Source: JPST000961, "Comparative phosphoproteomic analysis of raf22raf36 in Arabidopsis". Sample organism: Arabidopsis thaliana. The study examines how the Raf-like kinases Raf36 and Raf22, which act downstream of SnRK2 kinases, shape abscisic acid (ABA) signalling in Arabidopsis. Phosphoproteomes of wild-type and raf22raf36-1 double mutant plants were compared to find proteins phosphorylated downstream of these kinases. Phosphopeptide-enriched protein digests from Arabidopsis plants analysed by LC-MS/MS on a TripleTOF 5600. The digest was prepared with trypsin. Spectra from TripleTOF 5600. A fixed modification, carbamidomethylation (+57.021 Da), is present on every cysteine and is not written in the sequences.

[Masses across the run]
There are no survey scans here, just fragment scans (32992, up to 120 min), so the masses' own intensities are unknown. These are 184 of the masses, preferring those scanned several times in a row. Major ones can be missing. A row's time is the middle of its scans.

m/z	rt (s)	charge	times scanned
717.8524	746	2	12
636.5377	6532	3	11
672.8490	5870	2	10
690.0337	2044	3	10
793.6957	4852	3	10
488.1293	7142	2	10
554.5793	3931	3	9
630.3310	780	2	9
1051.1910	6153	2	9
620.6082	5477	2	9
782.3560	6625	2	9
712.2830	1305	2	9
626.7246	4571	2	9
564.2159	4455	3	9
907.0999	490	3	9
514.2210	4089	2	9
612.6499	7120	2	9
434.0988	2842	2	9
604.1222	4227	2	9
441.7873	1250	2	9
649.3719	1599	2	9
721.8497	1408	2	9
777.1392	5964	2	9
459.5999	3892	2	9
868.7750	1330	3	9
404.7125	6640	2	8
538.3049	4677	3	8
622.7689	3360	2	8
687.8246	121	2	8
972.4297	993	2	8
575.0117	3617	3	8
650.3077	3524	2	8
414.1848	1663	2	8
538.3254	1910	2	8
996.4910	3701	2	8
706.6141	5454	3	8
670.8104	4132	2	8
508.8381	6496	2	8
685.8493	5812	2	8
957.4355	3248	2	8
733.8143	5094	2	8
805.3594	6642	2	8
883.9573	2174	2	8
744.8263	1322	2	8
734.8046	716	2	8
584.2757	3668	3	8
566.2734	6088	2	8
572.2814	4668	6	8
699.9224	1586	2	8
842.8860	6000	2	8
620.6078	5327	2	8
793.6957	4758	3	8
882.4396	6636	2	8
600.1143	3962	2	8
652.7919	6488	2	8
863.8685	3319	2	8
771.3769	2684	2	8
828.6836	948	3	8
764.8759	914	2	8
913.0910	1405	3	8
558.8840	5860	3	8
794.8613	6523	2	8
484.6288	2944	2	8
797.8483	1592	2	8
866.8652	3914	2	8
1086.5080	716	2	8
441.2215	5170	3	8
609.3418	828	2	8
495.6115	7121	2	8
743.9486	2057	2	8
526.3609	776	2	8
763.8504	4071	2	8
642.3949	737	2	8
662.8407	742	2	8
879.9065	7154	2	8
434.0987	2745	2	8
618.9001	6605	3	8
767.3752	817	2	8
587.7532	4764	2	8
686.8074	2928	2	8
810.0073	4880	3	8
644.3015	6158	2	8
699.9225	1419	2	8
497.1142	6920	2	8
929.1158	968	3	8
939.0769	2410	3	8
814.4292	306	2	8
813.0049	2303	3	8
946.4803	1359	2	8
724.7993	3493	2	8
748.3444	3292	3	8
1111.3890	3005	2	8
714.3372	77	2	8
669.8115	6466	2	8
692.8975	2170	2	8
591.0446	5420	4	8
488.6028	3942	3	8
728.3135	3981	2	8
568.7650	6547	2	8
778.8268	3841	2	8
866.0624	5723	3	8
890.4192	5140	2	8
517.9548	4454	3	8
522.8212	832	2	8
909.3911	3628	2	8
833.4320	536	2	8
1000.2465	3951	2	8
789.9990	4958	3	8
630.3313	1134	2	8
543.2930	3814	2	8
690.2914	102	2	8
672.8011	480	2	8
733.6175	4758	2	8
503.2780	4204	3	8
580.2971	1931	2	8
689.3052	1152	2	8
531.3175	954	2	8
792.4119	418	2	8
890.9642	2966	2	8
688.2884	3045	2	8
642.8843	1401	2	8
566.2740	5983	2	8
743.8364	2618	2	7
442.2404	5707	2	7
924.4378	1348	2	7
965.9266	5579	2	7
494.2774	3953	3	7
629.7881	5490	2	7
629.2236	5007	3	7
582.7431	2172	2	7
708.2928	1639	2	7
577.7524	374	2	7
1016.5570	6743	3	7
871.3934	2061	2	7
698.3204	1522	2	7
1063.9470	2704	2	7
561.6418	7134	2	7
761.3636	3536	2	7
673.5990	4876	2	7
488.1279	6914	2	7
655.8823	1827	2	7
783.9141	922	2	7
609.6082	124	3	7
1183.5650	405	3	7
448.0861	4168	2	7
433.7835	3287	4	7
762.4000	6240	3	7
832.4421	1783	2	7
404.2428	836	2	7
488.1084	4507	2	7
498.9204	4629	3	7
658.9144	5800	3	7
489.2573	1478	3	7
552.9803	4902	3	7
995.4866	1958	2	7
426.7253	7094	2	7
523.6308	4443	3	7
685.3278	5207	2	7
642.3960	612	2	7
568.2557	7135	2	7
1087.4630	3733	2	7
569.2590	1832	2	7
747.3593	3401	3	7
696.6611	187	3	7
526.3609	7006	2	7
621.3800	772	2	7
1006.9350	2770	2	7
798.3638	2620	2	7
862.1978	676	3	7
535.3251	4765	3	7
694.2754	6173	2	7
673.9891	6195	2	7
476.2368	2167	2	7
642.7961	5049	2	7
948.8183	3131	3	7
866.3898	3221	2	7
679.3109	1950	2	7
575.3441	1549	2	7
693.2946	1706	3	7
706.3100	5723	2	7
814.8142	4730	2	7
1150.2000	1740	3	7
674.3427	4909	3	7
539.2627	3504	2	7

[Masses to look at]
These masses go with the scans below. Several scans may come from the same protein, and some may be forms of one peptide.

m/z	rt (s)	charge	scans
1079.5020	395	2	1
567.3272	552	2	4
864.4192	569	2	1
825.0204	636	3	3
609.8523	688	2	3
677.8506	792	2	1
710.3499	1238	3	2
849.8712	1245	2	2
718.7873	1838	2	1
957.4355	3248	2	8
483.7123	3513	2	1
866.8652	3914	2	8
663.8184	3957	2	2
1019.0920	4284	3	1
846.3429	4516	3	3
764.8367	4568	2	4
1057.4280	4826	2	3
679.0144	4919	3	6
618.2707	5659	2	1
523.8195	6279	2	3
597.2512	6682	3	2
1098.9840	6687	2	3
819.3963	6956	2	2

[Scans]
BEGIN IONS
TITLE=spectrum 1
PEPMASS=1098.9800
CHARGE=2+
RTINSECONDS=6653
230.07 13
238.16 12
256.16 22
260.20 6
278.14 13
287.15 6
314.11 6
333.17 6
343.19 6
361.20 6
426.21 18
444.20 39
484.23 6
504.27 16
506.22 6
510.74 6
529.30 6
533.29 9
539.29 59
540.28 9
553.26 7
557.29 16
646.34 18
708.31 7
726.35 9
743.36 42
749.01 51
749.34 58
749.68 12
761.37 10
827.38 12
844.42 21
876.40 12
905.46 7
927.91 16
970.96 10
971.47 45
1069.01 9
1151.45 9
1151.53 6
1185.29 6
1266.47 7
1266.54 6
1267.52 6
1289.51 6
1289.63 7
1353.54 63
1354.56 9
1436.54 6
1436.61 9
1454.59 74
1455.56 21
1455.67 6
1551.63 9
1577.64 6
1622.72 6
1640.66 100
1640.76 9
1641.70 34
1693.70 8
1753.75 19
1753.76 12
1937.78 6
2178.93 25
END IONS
Peptide: DNLTLWTSDM[Oxidation]QDDAADEIK (near certain)
From: 14-3-3-like protein GF14 omega (GRF2, Q01525)
What each peak is:
260.20,y_2+
504.27,y_4+
646.34,y_6+
761.37,y_7+
876.40,y_8+
1266.54,y_11+
1353.54,y_12+
1454.59,y_13+
1640.66,y_14+
1753.76,y_15+
927.91,y_16++
230.07,b_2+
444.20,b_4+
557.29,b_5+
743.36,b_6+
844.42,b_7+
1436.61,b_12+
1551.63,b_13+
1693.70,b_15+
1937.78,b_17+
426.21,b_4-H2O+
539.29,b_5-H2O+
726.35,b_6-NH3+
827.38,b_7-NH3+
529.30,a_5+

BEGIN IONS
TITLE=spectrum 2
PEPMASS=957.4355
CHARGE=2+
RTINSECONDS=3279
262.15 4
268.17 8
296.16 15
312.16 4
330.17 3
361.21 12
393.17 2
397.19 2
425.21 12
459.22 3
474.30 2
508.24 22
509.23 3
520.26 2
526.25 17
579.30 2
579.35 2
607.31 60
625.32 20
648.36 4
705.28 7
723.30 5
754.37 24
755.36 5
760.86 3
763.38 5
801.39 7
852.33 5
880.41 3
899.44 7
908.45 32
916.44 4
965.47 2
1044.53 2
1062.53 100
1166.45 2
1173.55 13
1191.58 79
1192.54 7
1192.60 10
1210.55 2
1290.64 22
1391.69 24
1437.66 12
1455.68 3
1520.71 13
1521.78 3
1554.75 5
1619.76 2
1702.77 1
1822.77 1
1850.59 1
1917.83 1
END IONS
Peptide: AAAVET[Phospho]VEPTTDSSIVDK picked at isotope +1 (very likely)
From: Transketolase-1, chloroplastic (TKL-1, Q8RWV0)
What each peak is:
361.21,y_3+
648.36,y_6+
763.38,y_7+
965.47,y_9+
1062.53,y_10+
1191.58,y_11+
1290.64,y_12+
1044.53,y_10-H2O+
1173.55,y_11-H2O+
801.39,y_15-H3PO4++

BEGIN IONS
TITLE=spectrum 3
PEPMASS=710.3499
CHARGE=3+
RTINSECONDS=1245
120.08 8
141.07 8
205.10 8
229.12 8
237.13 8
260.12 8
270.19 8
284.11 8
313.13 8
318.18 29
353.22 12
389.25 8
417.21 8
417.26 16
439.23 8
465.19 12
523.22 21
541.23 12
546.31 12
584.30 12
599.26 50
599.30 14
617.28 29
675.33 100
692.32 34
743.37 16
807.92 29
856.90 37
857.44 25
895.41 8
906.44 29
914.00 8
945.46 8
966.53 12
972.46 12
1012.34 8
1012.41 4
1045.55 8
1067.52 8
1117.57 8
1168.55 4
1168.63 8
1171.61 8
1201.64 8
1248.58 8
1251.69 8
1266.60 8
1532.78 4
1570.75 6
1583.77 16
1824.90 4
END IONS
Peptide: FGIVEGLM[Oxidation]TTVHS[Phospho]ITATQK (toss-up); else FGIVEGLM[Oxidation]TTVHSITAT[Phospho]QK (long shot); else FGIVEGLM[Oxidation]TTVHSIT[Phospho]ATQK (long shot)
The fragments leave the site open.
From: Glyceraldehyde-3-phosphate dehydrogenase GAPC2, cytosolic (GAPC2, Q9FX54) (or a close relative)
What each peak is (top candidate):
1266.60,y_11+
1583.77,y_14+
856.90,y_15++
906.44,y_16++
205.10,b_2+
318.18,b_3+
417.26,b_4+
966.53,y_9-H3PO4+
1168.63,y_11-H3PO4+
1248.58,y_11-H2O+
807.92,y_15-H3PO4++
857.44,y_16-H3PO4++
914.00,y_17-H3PO4++
439.23,internal TTVH
120.08,imm. F

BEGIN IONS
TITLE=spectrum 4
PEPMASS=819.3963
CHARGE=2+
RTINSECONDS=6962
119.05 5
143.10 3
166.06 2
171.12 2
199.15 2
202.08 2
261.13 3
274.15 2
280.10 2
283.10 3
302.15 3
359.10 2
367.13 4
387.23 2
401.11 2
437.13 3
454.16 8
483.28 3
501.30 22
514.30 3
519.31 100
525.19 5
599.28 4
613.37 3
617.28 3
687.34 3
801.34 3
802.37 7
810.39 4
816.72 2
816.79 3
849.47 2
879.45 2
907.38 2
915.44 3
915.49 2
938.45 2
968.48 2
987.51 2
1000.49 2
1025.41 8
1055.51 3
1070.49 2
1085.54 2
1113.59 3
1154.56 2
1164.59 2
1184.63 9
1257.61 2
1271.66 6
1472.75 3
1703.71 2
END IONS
Peptide: VVPGFLGGSADLASSNM[Oxidation] (very likely)
From: Transketolase-1, chloroplastic (TKL-1, Q8RWV0)
What each peak is:
367.13,y_3+
454.16,y_4+
525.19,y_5+
1025.41,y_11+
613.37,b_6+
1000.49,b_11+
1113.59,b_12+
1184.63,b_13+
1271.66,b_14+
1472.75,b_16+
437.13,y_4-NH3+
810.39,precursor-H2O++
202.08,internal GGS

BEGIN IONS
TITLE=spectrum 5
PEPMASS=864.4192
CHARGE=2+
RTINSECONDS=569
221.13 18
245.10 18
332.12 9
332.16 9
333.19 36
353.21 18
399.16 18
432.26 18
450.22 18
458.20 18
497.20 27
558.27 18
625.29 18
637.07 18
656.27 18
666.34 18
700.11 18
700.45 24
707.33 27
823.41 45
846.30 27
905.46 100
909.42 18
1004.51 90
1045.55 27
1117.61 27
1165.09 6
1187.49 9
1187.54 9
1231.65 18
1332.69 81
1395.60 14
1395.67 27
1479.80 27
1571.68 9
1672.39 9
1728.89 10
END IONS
Peptide: TFM[Oxidation]TNLVSWEAVSAR (very likely)
From: Superoxide dismutase [Fe] 1, chloroplastic (FSD1, P21276)
What each peak is:
333.19,y_3+
432.26,y_4+
905.46,y_8+
1004.51,y_9+
1117.61,y_10+
1231.65,y_11+
1332.69,y_12+
497.20,b_4+
823.41,b_7+
1395.67,b_12+
221.13,a_2+

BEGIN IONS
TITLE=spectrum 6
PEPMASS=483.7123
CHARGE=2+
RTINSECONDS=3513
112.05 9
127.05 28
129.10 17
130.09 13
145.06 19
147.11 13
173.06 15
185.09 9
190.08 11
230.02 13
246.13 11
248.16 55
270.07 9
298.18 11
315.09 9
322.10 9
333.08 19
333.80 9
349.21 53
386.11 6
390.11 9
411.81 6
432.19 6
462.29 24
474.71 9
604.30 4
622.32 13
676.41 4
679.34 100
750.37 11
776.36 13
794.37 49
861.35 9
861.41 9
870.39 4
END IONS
Peptide: DGDGCITTK (near certain)
From: Calmodulin-1 (CAM1, P0DH95) (or a close relative)
What each peak is:
147.11,y_1+
248.16,y_2+
349.21,y_3+
462.29,y_4+
622.32,y_5+
679.34,y_6+
794.37,y_7+
173.06,b_2+
130.09,y_1-NH3+
776.36,y_7-H2O+
270.07,b_3-H2O+
474.71,precursor-H2O++
390.11,internal GDGC
432.19,internal GCIT

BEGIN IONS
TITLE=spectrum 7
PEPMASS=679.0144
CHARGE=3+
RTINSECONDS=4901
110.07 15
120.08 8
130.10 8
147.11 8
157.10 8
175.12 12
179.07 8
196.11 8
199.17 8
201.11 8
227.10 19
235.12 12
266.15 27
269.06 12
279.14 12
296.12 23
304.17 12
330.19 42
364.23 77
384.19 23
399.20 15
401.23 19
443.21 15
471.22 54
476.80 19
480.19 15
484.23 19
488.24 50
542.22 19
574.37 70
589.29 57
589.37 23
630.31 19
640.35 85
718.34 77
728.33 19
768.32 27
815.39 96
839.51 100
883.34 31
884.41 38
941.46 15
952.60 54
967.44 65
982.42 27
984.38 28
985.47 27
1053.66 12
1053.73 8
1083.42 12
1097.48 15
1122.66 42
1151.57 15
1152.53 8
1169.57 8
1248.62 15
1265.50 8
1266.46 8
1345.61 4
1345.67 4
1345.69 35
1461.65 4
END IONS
Peptide: LIHPLPPAITS[Phospho]PETSPER (near certain)
From: Serine/threonine-protein phosphatase BSL3 (BSL3, Q9SHS7)
What each peak is:
175.12,y_1+
201.11,y_3++
488.24,y_4+
589.29,y_5+
718.34,y_6+
815.39,y_7+
1083.42,y_9+
542.22,y_9++
1461.65,y_13+
364.23,b_3+
574.37,b_5+
839.51,b_8+
952.60,b_9+
476.80,b_9++
1053.66,b_10+
384.19,y_3-NH3+
471.22,y_4-NH3+
884.41,y_8-H3PO4+
985.47,y_9-H3PO4+
1169.57,y_11-H3PO4+
1122.66,b_11-H3PO4+
227.10,internal PE
266.15,internal PPA
589.37,internal PLPPAI
110.07,imm. H

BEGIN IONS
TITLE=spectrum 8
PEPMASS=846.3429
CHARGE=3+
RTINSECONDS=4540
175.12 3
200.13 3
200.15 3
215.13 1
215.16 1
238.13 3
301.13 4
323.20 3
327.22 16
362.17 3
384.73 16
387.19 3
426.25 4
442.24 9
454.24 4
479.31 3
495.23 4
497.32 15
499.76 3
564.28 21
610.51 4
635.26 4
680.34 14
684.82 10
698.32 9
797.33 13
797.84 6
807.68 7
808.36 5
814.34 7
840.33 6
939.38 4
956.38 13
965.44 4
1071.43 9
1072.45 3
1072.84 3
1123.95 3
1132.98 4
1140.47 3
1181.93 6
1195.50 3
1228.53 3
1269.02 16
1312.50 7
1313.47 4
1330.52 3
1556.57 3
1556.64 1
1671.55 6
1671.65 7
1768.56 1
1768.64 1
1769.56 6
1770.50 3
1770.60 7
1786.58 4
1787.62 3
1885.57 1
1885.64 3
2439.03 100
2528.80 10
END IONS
Peptide: RAPEEDEEDS[Phospho]GDEDDDRPPKR (near certain)
From: At1g47970 (At1g47970, Q9C7Y9)
What each peak is:
175.12,y_1+
497.32,y_4+
327.22,y_5++
384.73,y_6++
442.24,y_7++
499.76,y_8++
564.28,y_9++
454.24,b_4+
698.32,b_6+
956.38,b_8+
1071.43,b_9+
1769.56,b_15+
1181.93,b_20++
479.31,y_4-H2O+
684.82,y_12-H3PO4++
939.38,b_8-NH3+
1312.50,b_12-H3PO4+
1556.57,b_14-H3PO4+
1786.58,b_16-H3PO4+
1132.98,b_20-H3PO4++
200.15,a_2+
426.25,a_4+
840.33,precursor-H2O+++

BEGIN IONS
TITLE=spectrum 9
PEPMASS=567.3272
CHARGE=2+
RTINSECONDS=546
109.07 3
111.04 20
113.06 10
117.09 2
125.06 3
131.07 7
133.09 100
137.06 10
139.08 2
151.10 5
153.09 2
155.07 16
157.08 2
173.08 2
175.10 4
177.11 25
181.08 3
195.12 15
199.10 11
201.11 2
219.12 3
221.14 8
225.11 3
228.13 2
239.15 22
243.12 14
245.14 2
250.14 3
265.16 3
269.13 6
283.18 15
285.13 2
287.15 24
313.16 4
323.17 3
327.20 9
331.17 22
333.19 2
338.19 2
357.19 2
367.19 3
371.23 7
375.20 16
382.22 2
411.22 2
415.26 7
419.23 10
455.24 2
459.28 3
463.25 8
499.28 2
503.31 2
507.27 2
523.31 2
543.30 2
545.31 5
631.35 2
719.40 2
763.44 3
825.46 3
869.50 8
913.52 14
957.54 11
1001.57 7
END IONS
Peptide: unidentified

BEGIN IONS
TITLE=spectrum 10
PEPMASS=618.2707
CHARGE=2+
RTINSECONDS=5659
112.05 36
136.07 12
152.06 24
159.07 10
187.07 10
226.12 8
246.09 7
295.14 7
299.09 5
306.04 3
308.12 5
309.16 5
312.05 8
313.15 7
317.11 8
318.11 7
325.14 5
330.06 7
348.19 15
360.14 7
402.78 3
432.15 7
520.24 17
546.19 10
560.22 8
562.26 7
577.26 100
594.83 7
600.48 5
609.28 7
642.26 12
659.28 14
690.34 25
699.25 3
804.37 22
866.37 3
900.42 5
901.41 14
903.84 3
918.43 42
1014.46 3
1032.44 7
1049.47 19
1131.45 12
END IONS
Peptide: DAMNNLGGDSNK (near certain)
From: Aconitate hydratase 1 (ACO1, Q42560)
What each peak is:
348.19,y_3+
520.24,y_5+
577.26,y_6+
690.34,y_7+
804.37,y_8+
918.43,y_9+
1049.47,y_10+
187.07,b_2+
318.11,b_3+
546.19,b_5+
659.28,b_6+
560.22,y_6-NH3+
900.42,y_9-H2O+
901.41,y_9-NH3+
1032.44,y_10-NH3+
642.26,b_6-NH3+
246.09,internal MN
360.14,internal MNN

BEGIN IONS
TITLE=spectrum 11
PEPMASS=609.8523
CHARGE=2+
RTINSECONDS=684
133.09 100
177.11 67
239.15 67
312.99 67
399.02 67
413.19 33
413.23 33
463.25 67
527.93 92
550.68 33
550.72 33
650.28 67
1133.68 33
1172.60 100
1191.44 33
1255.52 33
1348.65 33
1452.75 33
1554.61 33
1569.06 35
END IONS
Peptide: unidentified

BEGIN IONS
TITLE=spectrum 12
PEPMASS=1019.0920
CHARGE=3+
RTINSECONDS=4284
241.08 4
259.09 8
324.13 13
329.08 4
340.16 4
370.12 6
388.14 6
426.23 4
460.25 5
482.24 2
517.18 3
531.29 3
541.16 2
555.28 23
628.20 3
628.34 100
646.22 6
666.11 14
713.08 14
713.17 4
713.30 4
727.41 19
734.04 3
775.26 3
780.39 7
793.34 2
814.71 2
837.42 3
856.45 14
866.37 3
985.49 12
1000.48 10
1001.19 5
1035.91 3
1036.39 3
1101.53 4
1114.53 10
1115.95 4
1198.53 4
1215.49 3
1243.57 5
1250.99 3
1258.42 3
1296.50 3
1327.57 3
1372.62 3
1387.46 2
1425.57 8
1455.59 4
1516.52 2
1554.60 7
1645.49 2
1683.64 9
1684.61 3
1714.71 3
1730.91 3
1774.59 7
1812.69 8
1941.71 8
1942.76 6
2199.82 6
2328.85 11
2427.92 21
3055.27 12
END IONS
Peptide: TPNIEPQGYS[Phospho]EEEEEEEEEVPAGNAAK (very likely)
From: Histone deacetylase HDT1 (HDT1, Q9FVE6)
What each peak is:
460.25,y_5+
531.29,y_6+
628.34,y_7+
727.41,y_8+
856.45,y_9+
985.49,y_10+
1114.53,y_11+
1243.57,y_12+
1372.62,y_13+
1250.99,y_22++
426.23,b_4+
555.28,b_5+
780.39,b_7+
837.42,b_8+
1000.48,b_9+
1296.50,b_11+
1425.57,b_12+
1554.60,b_13+
1683.64,b_14+
1812.69,b_15+
1941.71,b_16+
2199.82,b_18+
2328.85,b_19+
2427.92,b_20+
1198.53,b_11-H3PO4+
1327.57,b_12-H3PO4+
1714.71,b_15-H3PO4+
3055.27,precursor+
241.08,internal EE-H2O
259.09,internal EE
340.16,internal PAGN
370.12,internal EEE-H2O
388.14,internal EEE
482.24,internal PAGNAA
517.18,internal EEEE

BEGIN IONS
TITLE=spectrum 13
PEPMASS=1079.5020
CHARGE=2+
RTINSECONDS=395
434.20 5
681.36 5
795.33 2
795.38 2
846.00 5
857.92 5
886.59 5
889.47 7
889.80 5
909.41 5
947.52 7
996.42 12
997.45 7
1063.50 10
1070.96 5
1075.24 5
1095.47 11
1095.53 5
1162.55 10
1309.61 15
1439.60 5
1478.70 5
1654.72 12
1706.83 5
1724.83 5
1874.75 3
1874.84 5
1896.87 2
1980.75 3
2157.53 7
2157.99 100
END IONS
Peptide: GILGYTDEDVVSNDFVGDSR (very likely)
From: Glyceraldehyde-3-phosphate dehydrogenase GAPCP1, chloroplastic (GAPCP1, Q9SAJ6)
What each peak is:
434.20,y_4+
909.41,y_8+
996.42,y_9+
1095.53,y_10+
1309.61,y_12+
1654.72,y_15+
1874.84,y_17+
1063.50,b_10+
1162.55,b_11+
1724.83,b_16+
1896.87,b_18+

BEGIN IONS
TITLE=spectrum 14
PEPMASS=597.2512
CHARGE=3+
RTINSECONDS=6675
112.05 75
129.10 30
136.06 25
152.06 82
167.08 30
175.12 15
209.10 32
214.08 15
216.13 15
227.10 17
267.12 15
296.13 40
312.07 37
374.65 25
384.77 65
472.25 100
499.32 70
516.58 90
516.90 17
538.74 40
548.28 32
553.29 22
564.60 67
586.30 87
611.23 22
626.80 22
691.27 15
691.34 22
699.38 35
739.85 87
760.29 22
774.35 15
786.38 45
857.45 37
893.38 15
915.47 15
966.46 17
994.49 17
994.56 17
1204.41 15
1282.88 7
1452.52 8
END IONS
Peptide: SGS[Phospho]PEEEHASINPAER (likely); else S[Phospho]GSPEEEHASINPAER (long shot)
The fragments leave the site open.
From: Plant UBX domain-containing protein 8 (PUX8, F4JPR7)
What each peak is (top candidate):
175.12,y_1+
472.25,y_4+
586.30,y_5+
699.38,y_6+
857.45,y_8+
994.49,y_9+
626.80,y_11++
739.85,y_13++
774.35,y_14-H3PO4++
214.08,b_3-H3PO4+
564.60,precursor-H3PO4+++

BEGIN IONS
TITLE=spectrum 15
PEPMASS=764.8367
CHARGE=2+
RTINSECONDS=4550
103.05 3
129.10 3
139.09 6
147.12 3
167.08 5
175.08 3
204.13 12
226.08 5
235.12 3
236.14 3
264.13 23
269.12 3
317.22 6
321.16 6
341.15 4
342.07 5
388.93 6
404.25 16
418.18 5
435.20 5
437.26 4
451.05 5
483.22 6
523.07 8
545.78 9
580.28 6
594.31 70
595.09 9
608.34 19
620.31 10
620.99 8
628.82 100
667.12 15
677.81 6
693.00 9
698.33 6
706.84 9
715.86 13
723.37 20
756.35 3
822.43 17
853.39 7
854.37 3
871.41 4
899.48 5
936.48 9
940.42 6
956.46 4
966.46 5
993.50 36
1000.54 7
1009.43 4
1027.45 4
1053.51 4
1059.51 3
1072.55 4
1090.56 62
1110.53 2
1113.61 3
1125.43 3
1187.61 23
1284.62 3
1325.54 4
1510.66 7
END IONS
Peptide: SSS[Phospho]PPGNVDGFSIGK (near certain)
From: DNA-damage-repair/toleration protein 111 (DRT111, P42698)
What each peak is:
147.12,y_1+
204.13,y_2+
317.22,y_3+
404.25,y_4+
608.34,y_6+
723.37,y_7+
822.43,y_8+
936.48,y_9+
993.50,y_10+
1090.56,y_11+
545.78,y_11++
1187.61,y_12+
594.31,y_12++
677.81,y_13++
342.07,b_3+
1125.43,b_11+
1325.54,b_13+
1072.55,y_11-H2O+
628.82,y_13-H3PO4++
341.15,b_4-H3PO4+
1027.45,b_11-H3PO4+
715.86,precursor-H3PO4++
269.12,internal PGN

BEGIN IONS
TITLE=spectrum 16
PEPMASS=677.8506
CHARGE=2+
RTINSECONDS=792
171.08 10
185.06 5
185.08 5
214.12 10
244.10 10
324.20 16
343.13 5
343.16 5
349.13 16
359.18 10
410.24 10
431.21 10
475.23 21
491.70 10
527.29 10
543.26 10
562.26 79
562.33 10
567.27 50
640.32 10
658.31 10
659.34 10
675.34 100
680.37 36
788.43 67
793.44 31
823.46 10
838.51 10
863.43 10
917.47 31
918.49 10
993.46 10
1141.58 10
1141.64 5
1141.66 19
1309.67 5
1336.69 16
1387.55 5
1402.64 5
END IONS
Peptide: [Gln->pyro-Glu]-QLVNEIISGENR (near certain)
From: K Homology domain-containing protein (C24_LOCUS8841, A0A5S9X187)
What each peak is:
475.23,y_4+
562.26,y_5+
675.34,y_6+
788.43,y_7+
917.47,y_8+
324.20,b_3+
567.27,b_5+
680.37,b_6+
793.44,b_7+
658.31,y_6-NH3+
343.16,internal VNE

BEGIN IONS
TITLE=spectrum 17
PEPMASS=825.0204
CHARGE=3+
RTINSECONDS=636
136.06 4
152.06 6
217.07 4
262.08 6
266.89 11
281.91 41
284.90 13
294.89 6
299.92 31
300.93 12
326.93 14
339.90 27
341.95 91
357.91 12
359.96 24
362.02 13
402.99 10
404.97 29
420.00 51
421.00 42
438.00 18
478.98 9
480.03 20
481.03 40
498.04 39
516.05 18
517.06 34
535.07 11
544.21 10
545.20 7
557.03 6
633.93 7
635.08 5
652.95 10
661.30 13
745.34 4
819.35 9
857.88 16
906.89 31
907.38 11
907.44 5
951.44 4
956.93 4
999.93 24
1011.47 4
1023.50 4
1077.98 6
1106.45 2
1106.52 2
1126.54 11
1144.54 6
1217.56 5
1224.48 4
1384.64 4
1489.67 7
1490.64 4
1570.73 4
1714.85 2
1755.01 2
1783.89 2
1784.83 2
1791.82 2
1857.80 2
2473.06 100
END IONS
Peptide: M[Oxidation]NGGVSVPQPEHPETDQRS[Phospho]PQS (likely); else M[Oxidation]NGGVSVPQPEHPET[Phospho]DQRSPQS (long shot)
The fragments leave the site open.
From: Protein Dr1 homolog (DR1, P49592)
What each peak is (top candidate):
1224.48,y_10+
906.89,y_15++
999.93,y_17++
1077.98,y_19++
262.08,b_2+
661.30,b_7+
1489.67,y_13-H3PO4+
745.34,y_13-H3PO4++
857.88,y_15-H3PO4++
907.44,y_16-H3PO4++
544.21,b_6-H2O+
545.20,b_6-NH3+
819.35,precursor-NH3+++
2473.06,precursor+

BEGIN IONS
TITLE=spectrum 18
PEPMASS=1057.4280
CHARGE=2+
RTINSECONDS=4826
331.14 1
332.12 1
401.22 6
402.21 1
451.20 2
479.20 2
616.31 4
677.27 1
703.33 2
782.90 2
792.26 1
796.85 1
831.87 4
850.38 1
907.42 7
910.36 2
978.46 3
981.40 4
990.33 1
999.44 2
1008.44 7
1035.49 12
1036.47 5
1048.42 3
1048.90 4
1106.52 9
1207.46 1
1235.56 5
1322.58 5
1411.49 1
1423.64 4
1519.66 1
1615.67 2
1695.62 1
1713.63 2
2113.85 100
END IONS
Peptide: FDS[Phospho]FNTSEAGAGFSSQPER (near certain)
From: Calcium-binding EF hand family protein (ATEH1, Q9LM78)
What each peak is:
401.22,y_3+
616.31,y_5+
703.33,y_6+
907.42,y_8+
978.46,y_9+
1035.49,y_10+
1106.52,y_11+
1235.56,y_12+
1322.58,y_13+
1423.64,y_14+
792.26,b_6+
1713.63,b_16+
1519.66,y_15-H2O+
332.12,b_3-H3PO4+
479.20,b_4-H3PO4+
910.36,b_8-H3PO4+
990.33,b_8-H2O+
981.40,b_9-H3PO4+
1615.67,b_16-H3PO4+
1695.62,b_16-H2O+
1008.44,precursor-H3PO4++
1048.42,precursor-H2O++
1048.90,precursor-NH3++
2113.85,precursor+

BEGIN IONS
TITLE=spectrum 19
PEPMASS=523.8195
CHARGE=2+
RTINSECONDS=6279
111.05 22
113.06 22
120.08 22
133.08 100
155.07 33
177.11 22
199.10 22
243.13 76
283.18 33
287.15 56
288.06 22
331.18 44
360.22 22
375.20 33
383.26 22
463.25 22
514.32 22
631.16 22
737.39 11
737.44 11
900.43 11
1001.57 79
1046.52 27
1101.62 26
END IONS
Peptide: no reliable match

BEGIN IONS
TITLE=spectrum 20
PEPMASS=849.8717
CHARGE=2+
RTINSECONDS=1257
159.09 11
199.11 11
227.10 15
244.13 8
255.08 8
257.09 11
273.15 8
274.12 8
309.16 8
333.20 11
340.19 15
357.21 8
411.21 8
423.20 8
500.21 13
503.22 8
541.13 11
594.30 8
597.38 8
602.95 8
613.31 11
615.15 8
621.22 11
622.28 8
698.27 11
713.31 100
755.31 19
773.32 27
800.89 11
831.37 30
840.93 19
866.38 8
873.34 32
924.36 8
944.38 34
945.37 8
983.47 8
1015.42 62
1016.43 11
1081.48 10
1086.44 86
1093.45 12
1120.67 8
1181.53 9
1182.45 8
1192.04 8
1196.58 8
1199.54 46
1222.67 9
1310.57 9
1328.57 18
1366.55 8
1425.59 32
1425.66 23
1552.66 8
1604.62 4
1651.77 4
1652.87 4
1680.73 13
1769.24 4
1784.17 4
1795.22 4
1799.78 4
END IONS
Peptide: unknown

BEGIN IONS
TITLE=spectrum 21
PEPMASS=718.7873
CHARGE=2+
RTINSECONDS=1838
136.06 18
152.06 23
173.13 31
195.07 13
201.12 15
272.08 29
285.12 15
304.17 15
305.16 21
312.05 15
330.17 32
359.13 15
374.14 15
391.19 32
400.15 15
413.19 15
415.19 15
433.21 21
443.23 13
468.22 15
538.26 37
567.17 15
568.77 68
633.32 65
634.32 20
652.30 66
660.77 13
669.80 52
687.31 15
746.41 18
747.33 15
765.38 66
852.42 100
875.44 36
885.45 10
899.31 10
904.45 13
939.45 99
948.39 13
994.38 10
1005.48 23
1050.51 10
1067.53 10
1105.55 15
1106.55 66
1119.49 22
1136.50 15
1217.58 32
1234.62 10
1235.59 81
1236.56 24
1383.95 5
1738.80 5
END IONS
Peptide: SDS[Phospho]QSSLNFSER (likely); else S[Phospho]DSQSSLNFSER (long shot)
The fragments leave the site open.
From: Plant intracellular Ras-group-related LRR protein 4 (PIRL4, Q9SVW8)
What each peak is (top candidate):
391.19,y_3+
538.26,y_4+
652.30,y_5+
765.38,y_6+
852.42,y_7+
939.45,y_8+
899.31,b_8+
568.77,y_10-H3PO4++
272.08,b_3-H3PO4+
400.15,b_4-H3PO4+
948.39,b_9-H3PO4+
669.80,precursor-H3PO4++
173.13,internal SL-CO
201.12,internal SL

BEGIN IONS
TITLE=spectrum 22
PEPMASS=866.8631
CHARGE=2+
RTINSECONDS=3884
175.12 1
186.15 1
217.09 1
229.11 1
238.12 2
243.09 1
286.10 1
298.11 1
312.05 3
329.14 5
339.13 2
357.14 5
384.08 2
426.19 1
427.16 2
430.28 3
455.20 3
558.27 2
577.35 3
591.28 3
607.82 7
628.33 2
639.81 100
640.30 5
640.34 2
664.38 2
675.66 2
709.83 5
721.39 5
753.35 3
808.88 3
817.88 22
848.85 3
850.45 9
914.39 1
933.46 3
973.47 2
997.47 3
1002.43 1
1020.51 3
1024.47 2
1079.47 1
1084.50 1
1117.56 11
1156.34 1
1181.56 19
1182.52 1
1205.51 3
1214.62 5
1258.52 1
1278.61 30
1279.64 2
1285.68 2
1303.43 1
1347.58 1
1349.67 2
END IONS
Peptide: SES[Phospho]APPSM[Oxidation]EGSFAALR (very likely); else S[Phospho]ESAPPSM[Oxidation]EGSFAALR (long shot)
The fragments leave the site open.
From: Pumilio homolog 5 (APUM5, Q9LJX4)
What each peak is (top candidate):
430.28,y_4+
577.35,y_5+
664.38,y_6+
721.39,y_7+
850.45,y_8+
997.47,y_9+
1084.50,y_10+
1181.56,y_11+
591.28,y_11++
1278.61,y_12+
639.81,y_12++
1349.67,y_13+
384.08,b_3+
1303.43,b_12+
1020.51,y_10-CH4SO+
1117.56,y_11-CH4SO+
1214.62,y_12-CH4SO+
709.83,y_14-H3PO4++
286.10,b_3-H3PO4+
357.14,b_4-H3PO4+
817.88,precursor-H3PO4++

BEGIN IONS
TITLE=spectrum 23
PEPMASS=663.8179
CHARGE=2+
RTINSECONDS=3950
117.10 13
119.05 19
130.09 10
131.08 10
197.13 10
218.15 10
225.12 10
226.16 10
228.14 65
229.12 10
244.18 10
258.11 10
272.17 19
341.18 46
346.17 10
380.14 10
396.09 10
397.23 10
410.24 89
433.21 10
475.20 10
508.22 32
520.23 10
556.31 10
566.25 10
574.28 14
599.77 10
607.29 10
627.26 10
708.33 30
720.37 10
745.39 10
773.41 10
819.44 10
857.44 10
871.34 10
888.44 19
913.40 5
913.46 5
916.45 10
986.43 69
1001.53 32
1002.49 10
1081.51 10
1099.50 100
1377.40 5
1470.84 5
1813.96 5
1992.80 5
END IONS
Peptide: VQLDYTVPS[Phospho]PK (near certain)
From: Isoaspartyl peptidase/L-asparaginase 1 (At5g08100, P50287)
What each peak is:
508.22,y_4+
607.29,y_5+
708.33,y_6+
986.43,y_8+
1099.50,y_9+
228.14,b_2+
720.37,b_6+
819.44,b_7+
130.09,y_1-NH3+
410.24,y_4-H3PO4+
773.41,y_7-H3PO4+
888.44,y_8-H3PO4+
1001.53,y_9-H3PO4+
1081.51,y_9-H2O+
197.13,internal VP

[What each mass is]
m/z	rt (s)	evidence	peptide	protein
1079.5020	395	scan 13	GILGYTDEDVVSNDFVGDSR	GAPCP1
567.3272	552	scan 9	unlabelled	-
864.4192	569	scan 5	TFM[Oxidation]TNLVSWEAVSAR	FSD1
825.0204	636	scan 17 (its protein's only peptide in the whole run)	M[Oxidation]NGGVSVPQPEHPETDQRS[Phospho]PQS (site uncertain)	DR1 (rests on one peptide)
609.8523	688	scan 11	unlabelled	-
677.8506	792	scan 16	[Gln->pyro-Glu]-QLVNEIISGENR	K Homology domain-containing protein (A0A5S9X187)
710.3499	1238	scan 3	FGIVEGLM[Oxidation]TTVHS[Phospho]ITATQK (site uncertain)	GAPC2 (or a close relative)
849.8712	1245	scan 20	unlabelled	-
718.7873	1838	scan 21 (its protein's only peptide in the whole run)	SDS[Phospho]QSSLNFSER (site uncertain)	PIRL4 (rests on one peptide)
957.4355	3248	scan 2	AAAVET[Phospho]VEPTTDSSIVDK picked at isotope +1	TKL-1
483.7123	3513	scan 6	DGDGCITTK	CAM1 (or a close relative)
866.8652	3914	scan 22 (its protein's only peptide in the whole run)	SES[Phospho]APPSM[Oxidation]EGSFAALR (site uncertain)	APUM5 (rests on one peptide)
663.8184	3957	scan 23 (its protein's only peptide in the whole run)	VQLDYTVPS[Phospho]PK	At5g08100 (rests on one peptide)
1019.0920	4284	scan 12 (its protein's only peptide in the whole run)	TPNIEPQGYS[Phospho]EEEEEEEEEVPAGNAAK	HDT1 (rests on one peptide)
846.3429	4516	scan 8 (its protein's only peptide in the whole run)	RAPEEDEEDS[Phospho]GDEDDDRPPKR	At1g47970 (Q9C7Y9) (rests on one peptide)
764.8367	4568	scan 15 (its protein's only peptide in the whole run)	SSS[Phospho]PPGNVDGFSIGK	DRT111 (rests on one peptide)
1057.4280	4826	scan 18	FDS[Phospho]FNTSEAGAGFSSQPER	ATEH1
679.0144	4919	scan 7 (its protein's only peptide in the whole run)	LIHPLPPAITS[Phospho]PETSPER	BSL3 (rests on one peptide)
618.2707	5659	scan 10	DAMNNLGGDSNK	ACO1
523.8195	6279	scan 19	unlabelled	-
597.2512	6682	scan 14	SGS[Phospho]PEEEHASINPAER (site uncertain)	PUX8
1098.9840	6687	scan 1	DNLTLWTSDM[Oxidation]QDDAADEIK	GRF2
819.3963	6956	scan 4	VVPGFLGGSADLASSNM[Oxidation]	TKL-1

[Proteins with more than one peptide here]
- Scans 2 and 4: 2 peptides of Transketolase-1, chloroplastic (TKL-1, Q8RWV0). These scans cover residues 66-83 and 447-463 of its 741 residues.